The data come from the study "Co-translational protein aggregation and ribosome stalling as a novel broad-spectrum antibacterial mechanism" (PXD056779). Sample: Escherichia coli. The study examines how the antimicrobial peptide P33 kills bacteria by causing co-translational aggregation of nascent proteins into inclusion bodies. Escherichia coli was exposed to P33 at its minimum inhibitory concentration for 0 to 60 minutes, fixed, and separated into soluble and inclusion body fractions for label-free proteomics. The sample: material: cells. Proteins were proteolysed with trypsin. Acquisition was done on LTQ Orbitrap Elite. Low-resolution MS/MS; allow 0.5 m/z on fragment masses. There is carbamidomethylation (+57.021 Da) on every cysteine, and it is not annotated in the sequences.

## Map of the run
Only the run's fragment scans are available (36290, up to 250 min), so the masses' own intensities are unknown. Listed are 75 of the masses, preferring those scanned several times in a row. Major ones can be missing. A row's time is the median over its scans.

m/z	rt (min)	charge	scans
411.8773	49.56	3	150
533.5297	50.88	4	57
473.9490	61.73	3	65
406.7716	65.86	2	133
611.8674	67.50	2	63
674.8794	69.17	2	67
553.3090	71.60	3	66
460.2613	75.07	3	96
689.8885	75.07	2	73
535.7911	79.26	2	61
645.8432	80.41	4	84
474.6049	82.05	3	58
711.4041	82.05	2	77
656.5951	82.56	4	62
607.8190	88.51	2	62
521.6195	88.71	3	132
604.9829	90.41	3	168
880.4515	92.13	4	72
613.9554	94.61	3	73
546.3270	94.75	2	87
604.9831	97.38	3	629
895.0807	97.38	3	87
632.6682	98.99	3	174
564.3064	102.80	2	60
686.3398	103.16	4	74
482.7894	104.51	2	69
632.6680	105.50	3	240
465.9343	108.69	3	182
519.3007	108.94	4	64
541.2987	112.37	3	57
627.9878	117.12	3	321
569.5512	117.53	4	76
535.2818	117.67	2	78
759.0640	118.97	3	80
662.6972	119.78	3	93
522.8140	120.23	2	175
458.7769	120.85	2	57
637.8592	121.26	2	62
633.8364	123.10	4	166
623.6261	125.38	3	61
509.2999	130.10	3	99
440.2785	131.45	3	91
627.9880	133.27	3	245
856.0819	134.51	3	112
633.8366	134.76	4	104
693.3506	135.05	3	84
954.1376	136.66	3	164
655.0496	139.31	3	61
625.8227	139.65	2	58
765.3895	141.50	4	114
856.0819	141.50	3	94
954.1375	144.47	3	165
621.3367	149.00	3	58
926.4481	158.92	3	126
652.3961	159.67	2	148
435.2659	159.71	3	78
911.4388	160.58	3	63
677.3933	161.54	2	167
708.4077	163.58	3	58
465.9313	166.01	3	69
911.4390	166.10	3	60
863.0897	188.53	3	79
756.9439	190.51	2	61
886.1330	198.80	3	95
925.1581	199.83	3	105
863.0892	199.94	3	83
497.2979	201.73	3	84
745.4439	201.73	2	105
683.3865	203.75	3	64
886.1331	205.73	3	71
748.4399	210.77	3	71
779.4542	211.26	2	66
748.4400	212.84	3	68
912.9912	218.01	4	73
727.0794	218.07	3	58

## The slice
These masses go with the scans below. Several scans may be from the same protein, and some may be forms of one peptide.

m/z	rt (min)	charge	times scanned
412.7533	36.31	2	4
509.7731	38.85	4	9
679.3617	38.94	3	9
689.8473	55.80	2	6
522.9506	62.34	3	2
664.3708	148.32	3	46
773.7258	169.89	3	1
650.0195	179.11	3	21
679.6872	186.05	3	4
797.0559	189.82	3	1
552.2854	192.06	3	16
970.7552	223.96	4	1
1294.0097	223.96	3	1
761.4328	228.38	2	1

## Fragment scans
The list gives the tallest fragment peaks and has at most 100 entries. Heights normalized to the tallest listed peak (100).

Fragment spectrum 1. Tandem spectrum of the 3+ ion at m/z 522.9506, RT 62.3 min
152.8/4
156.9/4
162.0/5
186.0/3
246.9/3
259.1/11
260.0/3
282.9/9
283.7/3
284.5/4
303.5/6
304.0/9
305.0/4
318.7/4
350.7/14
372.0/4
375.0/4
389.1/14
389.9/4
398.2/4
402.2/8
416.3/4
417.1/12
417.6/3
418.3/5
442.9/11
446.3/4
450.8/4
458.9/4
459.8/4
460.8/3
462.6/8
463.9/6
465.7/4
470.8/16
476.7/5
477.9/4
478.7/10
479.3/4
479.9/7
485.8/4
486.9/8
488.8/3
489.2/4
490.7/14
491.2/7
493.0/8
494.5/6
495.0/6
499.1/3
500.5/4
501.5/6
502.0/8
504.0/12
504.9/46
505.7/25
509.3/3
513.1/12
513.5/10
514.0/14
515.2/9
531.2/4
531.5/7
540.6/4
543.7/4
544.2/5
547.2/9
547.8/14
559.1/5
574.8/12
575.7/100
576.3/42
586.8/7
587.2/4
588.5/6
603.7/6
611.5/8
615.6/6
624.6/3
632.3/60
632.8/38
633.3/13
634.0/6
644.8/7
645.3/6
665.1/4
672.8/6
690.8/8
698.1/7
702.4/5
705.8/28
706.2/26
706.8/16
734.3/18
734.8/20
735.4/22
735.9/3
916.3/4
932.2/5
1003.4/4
Suggested sequence: VGFIGLGIM(+15.99)GKPM(+15.99)SK
Match confidence: high, 99%
Close rivals: none
Fragment matches:
y8^2	462.6
y9^2	490.7
y10^2	547.2
y11^2	575.7
y12^2	632.3
y13^2	705.8
y14^2	734.8
b3	304.0
b4	417.1
b6	587.2

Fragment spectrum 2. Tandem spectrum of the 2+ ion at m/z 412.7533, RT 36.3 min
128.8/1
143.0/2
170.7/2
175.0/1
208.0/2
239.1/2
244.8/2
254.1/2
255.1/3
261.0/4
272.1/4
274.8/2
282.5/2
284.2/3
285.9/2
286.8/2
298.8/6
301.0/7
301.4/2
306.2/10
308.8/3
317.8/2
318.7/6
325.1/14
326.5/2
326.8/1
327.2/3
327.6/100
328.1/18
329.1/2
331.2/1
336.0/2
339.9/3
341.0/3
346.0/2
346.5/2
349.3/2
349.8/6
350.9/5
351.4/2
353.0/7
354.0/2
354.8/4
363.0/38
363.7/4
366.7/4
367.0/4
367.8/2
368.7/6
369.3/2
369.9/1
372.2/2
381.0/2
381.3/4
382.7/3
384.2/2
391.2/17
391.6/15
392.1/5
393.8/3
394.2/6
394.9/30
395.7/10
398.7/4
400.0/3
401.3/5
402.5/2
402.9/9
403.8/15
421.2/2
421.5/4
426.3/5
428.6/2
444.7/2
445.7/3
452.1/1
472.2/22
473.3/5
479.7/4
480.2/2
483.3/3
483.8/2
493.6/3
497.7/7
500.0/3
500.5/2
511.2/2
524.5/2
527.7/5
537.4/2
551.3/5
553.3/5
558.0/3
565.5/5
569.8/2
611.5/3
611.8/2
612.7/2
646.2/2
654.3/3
Suggested sequence: LITPQPR
Match confidence: fairly high, 85%
Close rivals: none
Fragment matches:
y2	272.1
b3	328.1
b5	553.3
prec-18^2	403.8

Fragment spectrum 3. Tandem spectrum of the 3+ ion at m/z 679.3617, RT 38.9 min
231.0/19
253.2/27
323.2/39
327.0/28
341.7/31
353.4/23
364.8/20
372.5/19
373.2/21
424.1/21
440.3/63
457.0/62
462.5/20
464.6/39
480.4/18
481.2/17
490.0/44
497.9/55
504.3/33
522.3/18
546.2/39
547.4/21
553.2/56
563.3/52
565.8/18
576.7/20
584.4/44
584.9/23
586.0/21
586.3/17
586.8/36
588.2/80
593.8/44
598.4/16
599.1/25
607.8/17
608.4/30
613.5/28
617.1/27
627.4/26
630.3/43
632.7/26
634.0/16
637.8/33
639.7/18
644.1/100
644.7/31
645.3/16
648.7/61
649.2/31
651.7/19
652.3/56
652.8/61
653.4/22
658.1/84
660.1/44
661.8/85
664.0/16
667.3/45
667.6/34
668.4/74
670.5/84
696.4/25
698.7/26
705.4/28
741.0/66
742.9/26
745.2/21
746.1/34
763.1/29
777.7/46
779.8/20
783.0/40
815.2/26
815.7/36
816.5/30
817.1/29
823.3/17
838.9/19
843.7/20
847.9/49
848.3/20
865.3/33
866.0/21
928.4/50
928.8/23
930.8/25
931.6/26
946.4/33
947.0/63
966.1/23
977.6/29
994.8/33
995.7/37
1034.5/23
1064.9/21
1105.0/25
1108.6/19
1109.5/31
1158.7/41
Suggested sequence: RNM(+15.99)INVALNN(+0.98)GTLQHPVK
Match confidence: fairly high, 90%
Close rivals: none
Fragment matches:
y4	480.4
y5	608.4
y9^2	497.9
y10	1108.6
y13^2	696.4
b5^2	323.2
b7	815.2
b8	928.4
b11^2	607.8
b15^2	847.9
b2-18	253.2
b5-18 or y17^3	627.4

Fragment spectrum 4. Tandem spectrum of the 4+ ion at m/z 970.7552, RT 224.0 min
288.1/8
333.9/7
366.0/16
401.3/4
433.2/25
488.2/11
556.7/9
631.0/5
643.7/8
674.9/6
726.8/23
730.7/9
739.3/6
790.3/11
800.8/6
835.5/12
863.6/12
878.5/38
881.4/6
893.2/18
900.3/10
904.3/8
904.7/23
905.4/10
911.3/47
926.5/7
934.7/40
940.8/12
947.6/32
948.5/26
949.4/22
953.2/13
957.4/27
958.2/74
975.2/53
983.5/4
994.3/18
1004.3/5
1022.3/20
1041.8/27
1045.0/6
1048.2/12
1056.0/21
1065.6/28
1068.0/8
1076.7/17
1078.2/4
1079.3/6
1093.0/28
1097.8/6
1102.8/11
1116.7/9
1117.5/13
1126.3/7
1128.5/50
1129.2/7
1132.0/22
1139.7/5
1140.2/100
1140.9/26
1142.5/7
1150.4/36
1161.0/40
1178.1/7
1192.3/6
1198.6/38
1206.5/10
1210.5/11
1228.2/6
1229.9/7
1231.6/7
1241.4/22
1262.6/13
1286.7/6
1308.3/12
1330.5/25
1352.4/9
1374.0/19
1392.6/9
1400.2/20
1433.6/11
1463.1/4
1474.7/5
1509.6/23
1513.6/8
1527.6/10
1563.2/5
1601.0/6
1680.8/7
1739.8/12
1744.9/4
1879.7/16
Suggested sequence: LLNEPTAAAIAYGLDSGQEGVIAVYDLGGGTFDISILR
Match confidence: fairly high, 90%
Close rivals: none
Fragment matches:
y2	288.1
y3	401.3
y4	488.2
y7	863.6
y17^2	905.4
y19^2	983.5
y20^2	1048.2
y22^2	1140.2
b7	739.3
b9	881.4
b11	1065.6
b15	1513.6
b16	1601.0
b19^2	958.2
b22^2	1093.0
b23^2	1128.5
y12-17	1231.6
b12-18	1210.5
b31^2 or y14-17	1509.6

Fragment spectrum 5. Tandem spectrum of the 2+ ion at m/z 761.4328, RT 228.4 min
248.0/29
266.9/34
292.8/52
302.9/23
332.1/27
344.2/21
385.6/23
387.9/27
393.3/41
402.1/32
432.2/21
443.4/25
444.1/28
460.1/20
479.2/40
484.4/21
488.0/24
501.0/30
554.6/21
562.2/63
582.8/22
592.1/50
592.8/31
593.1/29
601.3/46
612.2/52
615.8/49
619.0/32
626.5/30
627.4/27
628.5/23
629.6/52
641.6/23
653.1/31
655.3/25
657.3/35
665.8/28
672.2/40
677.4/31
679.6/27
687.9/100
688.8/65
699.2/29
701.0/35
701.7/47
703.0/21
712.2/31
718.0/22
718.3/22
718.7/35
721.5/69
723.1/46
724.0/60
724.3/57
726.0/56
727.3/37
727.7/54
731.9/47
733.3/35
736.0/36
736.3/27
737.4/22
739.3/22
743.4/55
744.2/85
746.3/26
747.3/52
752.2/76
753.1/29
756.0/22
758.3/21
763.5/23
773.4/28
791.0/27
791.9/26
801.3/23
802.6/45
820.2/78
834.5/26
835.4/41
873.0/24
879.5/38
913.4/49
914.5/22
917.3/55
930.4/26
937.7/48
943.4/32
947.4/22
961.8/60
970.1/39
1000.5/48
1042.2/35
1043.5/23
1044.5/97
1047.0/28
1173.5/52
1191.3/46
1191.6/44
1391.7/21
Suggested sequence: LFLNSLLELFLAE
Match confidence: fairly high, 90%
Close rivals: none
Fragment matches:
y3	332.1
y4	479.2
y5	592.1
y6	721.5
y7	834.5
y8	947.4
b4	488.0
b7	801.3
b8	930.4
b9	1043.5
y12-17	1391.7
a4	460.1
prec-18^2	752.2

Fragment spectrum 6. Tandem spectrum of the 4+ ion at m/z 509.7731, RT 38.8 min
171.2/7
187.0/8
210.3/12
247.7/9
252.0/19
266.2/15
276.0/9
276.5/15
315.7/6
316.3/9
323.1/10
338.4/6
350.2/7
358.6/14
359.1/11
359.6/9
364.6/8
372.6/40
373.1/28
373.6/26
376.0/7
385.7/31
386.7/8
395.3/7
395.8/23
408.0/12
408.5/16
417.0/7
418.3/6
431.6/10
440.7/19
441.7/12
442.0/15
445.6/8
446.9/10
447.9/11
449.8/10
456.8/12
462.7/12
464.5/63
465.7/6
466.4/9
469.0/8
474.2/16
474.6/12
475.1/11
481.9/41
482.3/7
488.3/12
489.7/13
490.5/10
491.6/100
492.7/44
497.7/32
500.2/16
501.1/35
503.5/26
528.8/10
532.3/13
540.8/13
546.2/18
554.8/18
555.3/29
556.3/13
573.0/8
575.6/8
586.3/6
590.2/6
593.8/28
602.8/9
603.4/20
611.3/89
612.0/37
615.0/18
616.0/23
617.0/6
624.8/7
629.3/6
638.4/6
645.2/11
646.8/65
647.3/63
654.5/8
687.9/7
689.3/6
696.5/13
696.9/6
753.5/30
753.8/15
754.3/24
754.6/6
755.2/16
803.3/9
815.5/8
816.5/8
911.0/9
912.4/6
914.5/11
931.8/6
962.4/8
Suggested sequence: RNM(+15.99)INVALNN(+0.98)GTLQHPVK
Match confidence: low, 50%
Close rivals: RNM(+15.99)INVALNNGTLQ(+0.98)HPVK, very low, 5%
Fragment matches (top candidate):
y9^2	497.7
y10^2	554.8
y11^2	611.3
y12^2	646.8
y13^2	696.5
y14^2	753.5
b3	418.3
b4^2	266.2
b5	645.2
b5^2	323.1
b6^2	372.6
b7	815.5

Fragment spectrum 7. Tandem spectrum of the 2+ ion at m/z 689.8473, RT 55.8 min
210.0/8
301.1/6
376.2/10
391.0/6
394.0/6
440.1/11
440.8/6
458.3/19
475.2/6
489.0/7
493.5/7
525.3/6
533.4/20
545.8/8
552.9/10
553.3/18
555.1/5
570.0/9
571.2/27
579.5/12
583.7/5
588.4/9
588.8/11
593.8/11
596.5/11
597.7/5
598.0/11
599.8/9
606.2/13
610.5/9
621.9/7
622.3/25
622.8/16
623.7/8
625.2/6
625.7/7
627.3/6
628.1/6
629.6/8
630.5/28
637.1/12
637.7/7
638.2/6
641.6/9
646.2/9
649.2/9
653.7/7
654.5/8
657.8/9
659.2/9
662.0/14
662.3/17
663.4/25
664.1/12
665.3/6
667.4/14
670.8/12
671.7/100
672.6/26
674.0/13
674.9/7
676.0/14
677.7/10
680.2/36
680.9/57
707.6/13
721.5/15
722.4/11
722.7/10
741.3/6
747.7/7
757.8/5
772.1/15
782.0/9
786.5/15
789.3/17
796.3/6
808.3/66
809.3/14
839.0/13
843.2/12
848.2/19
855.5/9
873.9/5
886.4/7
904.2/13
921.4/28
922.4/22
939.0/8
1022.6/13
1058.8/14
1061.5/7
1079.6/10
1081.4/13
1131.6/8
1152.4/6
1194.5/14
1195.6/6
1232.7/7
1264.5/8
Suggested sequence: AIDGTLSVM(+15.99)VGGDK
Match confidence: high, 99%
Close rivals: none
Fragment matches:
y4	376.2
y5	475.2
y6	622.3
y7	721.5
y8	808.3
y9	921.4
y10	1022.6
y11	1079.6
y12	1194.5
y12^2	598.0
y13^2	654.5
b5	458.3
b6	571.2
b13	1232.7
y3-18	301.1
y11-18	1061.5
b5-18	440.1
b6-18	553.3
b9-18	886.4
prec-18^2	680.9
y8+i	809.3
y12+i	1195.6

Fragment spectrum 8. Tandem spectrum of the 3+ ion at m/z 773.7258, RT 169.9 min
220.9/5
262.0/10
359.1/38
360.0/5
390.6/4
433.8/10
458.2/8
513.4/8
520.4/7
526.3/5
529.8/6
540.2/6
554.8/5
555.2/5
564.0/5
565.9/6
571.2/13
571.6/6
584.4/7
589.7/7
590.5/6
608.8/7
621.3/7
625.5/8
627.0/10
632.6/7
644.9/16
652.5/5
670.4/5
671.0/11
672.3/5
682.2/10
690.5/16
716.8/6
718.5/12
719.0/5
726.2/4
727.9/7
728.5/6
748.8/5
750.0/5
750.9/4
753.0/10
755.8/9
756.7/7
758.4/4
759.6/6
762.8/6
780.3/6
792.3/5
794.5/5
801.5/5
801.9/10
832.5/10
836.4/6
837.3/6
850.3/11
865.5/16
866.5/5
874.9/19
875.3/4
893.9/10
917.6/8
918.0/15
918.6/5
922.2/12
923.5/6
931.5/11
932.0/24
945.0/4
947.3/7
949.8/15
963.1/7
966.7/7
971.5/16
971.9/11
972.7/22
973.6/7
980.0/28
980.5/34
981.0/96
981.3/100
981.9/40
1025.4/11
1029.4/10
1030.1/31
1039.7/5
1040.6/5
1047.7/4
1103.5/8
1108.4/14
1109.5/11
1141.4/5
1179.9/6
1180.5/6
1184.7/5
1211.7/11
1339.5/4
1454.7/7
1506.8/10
Suggested sequence: LVYDQAFLQHAHTDRYVSR
Match confidence: medium, 70%
Close rivals: none
Fragment matches:
y2	262.0
y10^2	621.3
y16^2	972.7
y18^2	1103.5
b6	690.5
b7	837.3
b13^2	762.8
b16^2	980.5
b17^2	1029.4
b6-18	672.3
b13-18	1506.8

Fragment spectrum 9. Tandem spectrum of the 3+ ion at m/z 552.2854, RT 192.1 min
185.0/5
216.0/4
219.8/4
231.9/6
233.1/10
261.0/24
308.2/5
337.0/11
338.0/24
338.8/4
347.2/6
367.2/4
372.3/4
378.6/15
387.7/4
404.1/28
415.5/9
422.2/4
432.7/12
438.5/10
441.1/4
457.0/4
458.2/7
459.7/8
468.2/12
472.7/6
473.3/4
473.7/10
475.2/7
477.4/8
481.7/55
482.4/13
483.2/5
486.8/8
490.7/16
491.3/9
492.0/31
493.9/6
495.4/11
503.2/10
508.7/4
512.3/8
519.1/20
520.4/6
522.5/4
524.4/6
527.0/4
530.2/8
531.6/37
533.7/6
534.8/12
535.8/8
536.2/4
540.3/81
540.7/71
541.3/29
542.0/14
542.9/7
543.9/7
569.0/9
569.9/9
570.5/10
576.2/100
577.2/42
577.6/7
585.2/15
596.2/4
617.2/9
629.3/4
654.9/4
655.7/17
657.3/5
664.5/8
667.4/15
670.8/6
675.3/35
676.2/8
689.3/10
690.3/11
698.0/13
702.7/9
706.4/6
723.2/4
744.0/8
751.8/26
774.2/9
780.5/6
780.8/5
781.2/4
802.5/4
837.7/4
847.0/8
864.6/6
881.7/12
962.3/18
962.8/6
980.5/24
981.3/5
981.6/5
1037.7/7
Suggested sequence: IFSFTALTVVGDGN(+0.98)GR
Match confidence: fairly high, 90%
Close rivals: none
Fragment matches:
y3	347.2
y4	404.1
y5	519.1
y6	576.2
y7	675.3
y8	774.2
y8^2	387.7
y9^2	438.5
y14^2	698.0
b2	261.0
b5	596.2
b6	667.4
b7	780.5
b9	980.5
b9^2	490.7
b10^2	540.3
b11^2	569.0
y7-18	657.3
b9-18^2	481.7
b10-18^2	531.6
a2	233.1
y6+i	577.2
y7+i	676.2

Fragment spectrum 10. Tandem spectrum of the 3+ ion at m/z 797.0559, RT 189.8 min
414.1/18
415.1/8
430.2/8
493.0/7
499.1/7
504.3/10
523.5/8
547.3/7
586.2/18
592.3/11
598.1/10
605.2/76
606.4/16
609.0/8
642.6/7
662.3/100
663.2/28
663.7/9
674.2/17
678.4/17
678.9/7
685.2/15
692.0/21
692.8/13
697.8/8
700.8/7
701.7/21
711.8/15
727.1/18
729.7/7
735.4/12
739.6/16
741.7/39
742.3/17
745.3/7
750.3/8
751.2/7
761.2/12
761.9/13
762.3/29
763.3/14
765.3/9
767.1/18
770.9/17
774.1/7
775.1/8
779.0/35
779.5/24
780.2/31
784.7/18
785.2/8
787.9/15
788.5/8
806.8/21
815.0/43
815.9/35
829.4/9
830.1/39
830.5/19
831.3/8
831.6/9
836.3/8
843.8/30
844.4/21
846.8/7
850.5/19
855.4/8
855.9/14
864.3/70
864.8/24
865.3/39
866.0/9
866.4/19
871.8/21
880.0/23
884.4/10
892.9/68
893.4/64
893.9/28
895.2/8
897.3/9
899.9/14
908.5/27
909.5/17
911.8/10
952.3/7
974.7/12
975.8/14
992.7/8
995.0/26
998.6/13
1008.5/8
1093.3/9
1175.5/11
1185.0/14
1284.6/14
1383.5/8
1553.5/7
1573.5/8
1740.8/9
Suggested sequence: DINLDIHEGEFVVFVGPSGCGK
Match confidence: fairly high, 90%
Close rivals: none
Fragment matches:
y6	605.2
y7	662.3
y8	761.2
y9	908.5
y15^2	785.2
b11^2	642.6
b13^2	741.7
b14^2	815.0
b15^2	864.3
b16^2	892.9
b15-18^2	855.4
b9^2 or y10^2	504.3
y13^2 or b12^2	692.0
y7+i	663.2
y9+i	909.5

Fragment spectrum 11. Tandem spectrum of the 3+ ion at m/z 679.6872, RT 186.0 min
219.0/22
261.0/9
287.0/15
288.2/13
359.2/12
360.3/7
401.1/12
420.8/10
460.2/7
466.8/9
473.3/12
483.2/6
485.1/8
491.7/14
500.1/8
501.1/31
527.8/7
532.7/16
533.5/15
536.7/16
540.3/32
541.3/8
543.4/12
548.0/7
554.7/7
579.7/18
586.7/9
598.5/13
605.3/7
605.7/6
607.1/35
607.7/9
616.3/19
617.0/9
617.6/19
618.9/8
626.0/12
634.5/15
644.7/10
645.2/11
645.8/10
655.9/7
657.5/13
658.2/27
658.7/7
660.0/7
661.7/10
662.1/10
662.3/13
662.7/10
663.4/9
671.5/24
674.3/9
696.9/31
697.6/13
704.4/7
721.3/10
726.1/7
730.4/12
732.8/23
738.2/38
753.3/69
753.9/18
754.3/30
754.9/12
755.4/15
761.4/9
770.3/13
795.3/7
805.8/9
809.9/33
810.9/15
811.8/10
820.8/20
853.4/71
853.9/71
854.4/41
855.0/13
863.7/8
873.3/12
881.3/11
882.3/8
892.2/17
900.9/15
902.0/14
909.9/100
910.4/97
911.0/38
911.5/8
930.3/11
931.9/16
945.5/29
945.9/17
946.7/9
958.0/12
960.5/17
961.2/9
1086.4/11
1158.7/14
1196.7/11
Suggested sequence: FALSILPHDLSINDYYR
Match confidence: high, 99%
Close rivals: none
Fragment matches:
y3	501.1
y4	616.3
y7	930.3
y9^2	579.7
y11^2	696.9
y12^2	753.3
y13^2	809.9
y13^3	540.3
y14^2	853.4
y15^2	909.9
y15^3	607.1
y16^2	945.5
b2	219.0
b16^2	931.9
y3-18	483.2
b4-18	401.1
b6 or b12-18^2	645.2

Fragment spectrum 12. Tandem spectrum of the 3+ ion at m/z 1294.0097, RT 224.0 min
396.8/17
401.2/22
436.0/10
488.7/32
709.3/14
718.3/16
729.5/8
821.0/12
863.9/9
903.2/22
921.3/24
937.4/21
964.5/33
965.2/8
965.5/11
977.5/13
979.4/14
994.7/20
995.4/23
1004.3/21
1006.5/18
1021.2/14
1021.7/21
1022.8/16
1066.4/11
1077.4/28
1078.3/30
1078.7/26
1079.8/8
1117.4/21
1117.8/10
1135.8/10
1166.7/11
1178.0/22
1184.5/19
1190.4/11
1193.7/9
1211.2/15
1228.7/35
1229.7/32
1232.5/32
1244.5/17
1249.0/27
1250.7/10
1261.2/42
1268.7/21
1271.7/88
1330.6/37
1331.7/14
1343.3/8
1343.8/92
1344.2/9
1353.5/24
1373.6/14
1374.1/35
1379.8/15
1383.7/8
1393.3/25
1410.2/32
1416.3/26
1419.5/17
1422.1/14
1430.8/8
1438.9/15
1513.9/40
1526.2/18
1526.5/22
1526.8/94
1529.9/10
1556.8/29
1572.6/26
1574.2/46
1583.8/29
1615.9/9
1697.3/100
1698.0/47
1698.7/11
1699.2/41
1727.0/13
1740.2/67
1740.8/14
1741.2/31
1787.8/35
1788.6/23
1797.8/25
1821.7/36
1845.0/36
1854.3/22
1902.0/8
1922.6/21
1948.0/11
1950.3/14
Same neutral mass as scan 4, at another charge and at about the same time. Shared peaks include scan 4's b15, y3 and y4.
Suggested sequence: LLNEPTAAAIAYGLDSGQEGVIAVYDLGGGTFDISILR
Match confidence: fairly high, 90%
Close rivals: none
Fragment matches:
y3	401.2
y4	488.7
y8	964.5
y9	1021.7
y10	1078.7
y11	1135.8
y12	1249.0
y14	1526.8
y23^2	1184.5
b10	994.7
b12	1228.7
b15	1513.9
b24^2	1178.0
b27^2	1373.6
b35^2	1740.2
b13-17	1268.7
b16-17	1583.8
b32-18^2	1574.2
b10-17 or b20-18^2	977.5
y9+i	1022.8
y10+i	1079.8
b12+i	1229.7

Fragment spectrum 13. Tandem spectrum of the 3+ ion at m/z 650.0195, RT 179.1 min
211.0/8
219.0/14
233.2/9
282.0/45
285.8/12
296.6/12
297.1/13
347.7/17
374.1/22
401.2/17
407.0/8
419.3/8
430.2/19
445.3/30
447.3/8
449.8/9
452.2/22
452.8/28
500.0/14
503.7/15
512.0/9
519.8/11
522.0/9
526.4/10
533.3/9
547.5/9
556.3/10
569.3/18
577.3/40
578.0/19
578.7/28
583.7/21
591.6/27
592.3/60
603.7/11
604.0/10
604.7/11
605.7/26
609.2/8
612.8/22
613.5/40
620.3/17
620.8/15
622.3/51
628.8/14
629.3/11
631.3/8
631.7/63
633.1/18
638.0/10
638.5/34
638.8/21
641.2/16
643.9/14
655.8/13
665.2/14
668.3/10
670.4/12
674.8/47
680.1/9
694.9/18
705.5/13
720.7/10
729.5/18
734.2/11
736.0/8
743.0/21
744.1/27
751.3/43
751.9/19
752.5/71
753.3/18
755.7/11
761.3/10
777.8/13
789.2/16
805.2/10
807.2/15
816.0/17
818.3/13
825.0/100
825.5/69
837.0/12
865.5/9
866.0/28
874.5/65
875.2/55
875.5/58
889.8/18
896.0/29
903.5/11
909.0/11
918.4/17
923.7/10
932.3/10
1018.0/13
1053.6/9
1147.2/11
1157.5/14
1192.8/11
Suggested sequence: LSVFNYAHLPTIFAAQR
Match confidence: high, 99%
Close rivals: none
Fragment matches:
y3	374.1
y4	445.3
y5	592.3
y6	705.5
y8	903.5
y8^2	452.2
y10^2	577.3
y13^2	751.3
y14^2	825.0
y15^2	874.5
b4	447.3
b8	932.3
b11^2	622.3
b13^2	752.5

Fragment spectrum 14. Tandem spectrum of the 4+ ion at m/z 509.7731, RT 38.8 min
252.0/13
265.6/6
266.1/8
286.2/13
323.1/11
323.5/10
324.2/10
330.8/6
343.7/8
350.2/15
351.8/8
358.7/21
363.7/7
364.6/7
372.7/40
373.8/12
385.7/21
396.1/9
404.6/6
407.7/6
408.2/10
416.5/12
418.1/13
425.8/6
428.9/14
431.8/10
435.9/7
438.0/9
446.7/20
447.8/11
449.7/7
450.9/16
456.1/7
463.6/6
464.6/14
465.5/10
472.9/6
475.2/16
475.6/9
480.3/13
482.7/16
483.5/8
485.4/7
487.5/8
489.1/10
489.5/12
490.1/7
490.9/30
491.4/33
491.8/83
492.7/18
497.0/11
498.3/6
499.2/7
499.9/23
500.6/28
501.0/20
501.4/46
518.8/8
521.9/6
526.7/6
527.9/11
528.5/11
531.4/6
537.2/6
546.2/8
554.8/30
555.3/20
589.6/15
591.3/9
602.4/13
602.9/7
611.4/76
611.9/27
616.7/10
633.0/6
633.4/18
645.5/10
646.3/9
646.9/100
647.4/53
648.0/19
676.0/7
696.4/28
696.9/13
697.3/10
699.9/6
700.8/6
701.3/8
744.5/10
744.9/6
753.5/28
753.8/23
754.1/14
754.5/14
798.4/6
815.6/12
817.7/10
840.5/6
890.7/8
Suggested sequence: RNM(+15.99)INVALNN(+0.98)GTLQHPVK
Match confidence: medium, 70%
Close rivals: RNM(+15.99)INVALN(+0.98)NGTLQHPVK, very low, 15%; RNM(+15.99)INVALNNGTLQ(+0.98)HPVK, very low, 15%
Fragment matches (top candidate):
y4	480.3
y10^2	554.8
y11^2	611.4
y12^2	646.9
y13^2	696.4
y14^2	753.5
b3	418.1
b4	531.4
b6	744.5
b6^2	372.7
b9^2	521.9
b7-17	798.4
b7^2 or y11^3	408.2

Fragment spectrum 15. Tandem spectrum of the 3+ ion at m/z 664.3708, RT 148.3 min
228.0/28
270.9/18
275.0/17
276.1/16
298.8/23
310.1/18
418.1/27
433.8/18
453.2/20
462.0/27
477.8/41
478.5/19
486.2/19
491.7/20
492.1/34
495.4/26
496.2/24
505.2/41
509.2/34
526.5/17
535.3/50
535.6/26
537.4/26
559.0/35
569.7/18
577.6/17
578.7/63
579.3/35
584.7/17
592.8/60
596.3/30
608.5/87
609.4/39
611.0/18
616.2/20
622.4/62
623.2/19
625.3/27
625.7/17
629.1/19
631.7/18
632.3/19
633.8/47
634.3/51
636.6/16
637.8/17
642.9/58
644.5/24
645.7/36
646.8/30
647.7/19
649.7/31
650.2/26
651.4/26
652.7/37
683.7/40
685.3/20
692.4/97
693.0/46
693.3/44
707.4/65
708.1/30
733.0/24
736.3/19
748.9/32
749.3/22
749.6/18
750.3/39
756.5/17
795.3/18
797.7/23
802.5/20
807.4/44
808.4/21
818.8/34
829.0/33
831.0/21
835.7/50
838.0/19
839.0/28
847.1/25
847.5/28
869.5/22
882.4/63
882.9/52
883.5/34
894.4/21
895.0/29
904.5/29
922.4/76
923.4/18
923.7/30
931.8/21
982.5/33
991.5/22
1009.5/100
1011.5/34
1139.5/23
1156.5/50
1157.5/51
Suggested sequence: VKAPVIVQFSNGGASFIAGK selected as M+1
Match confidence: fairly high, 90%
Close rivals: none
Fragment matches:
y3	275.0
y5	535.3
y6	622.4
y8	750.3
y9	807.4
y11^2	505.2
y12^2	578.7
y15^2	748.9
y18^2	882.4
b2	228.0
b5	495.4
b6	608.5
b7	707.4
b8	835.7
b9	982.5
b13^2	649.7
b19^2	922.4
b6+i	609.4
y6+i	623.2
y9+i	808.4

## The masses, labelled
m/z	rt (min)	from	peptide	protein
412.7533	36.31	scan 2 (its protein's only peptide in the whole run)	LITPQPR	yjiR (rests on one peptide)
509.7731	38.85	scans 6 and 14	RNM(+15.99)INVALNN(+0.98)GTLQHPVK (site uncertain)	rpsE
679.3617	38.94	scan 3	RNM(+15.99)INVALNN(+0.98)GTLQHPVK	rpsE
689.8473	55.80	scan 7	AIDGTLSVM(+15.99)VGGDK	garR
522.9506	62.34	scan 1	VGFIGLGIM(+15.99)GKPM(+15.99)SK	garR
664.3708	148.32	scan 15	VKAPVIVQFSNGGASFIAGK selected as M+1	fbaA
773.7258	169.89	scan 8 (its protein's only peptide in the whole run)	LVYDQAFLQHAHTDRYVSR (uncertain)	yecR, if the peptide is right (rests on one peptide)
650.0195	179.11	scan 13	LSVFNYAHLPTIFAAQR	hemN
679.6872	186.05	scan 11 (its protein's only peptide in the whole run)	FALSILPHDLSINDYYR	gloB (rests on one peptide)
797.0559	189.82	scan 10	DINLDIHEGEFVVFVGPSGCGK	malK
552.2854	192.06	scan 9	IFSFTALTVVGDGN(+0.98)GR	rpsE
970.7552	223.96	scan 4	LLNEPTAAAIAYGLDSGQEGVIAVYDLGGGTFDISILR	hscA
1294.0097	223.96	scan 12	LLNEPTAAAIAYGLDSGQEGVIAVYDLGGGTFDISILR	hscA
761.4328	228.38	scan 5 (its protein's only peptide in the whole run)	LFLNSLLELFLAE	hemW (rests on one peptide)

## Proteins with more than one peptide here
- Scans 1 and 7: 2 peptides of 2-hydroxy-3-oxopropionate reductase (garR, P0ABQ2). These scans cover residues 3-17 and 127-140 of its 294 residues.
- Scans 3, 9 and 14: 2 peptides of Small ribosomal subunit protein uS5 (rpsE, P0A7W3). These scans cover residues 30-45 and 69-86 of its 167 residues. Scan 6 may belong here too.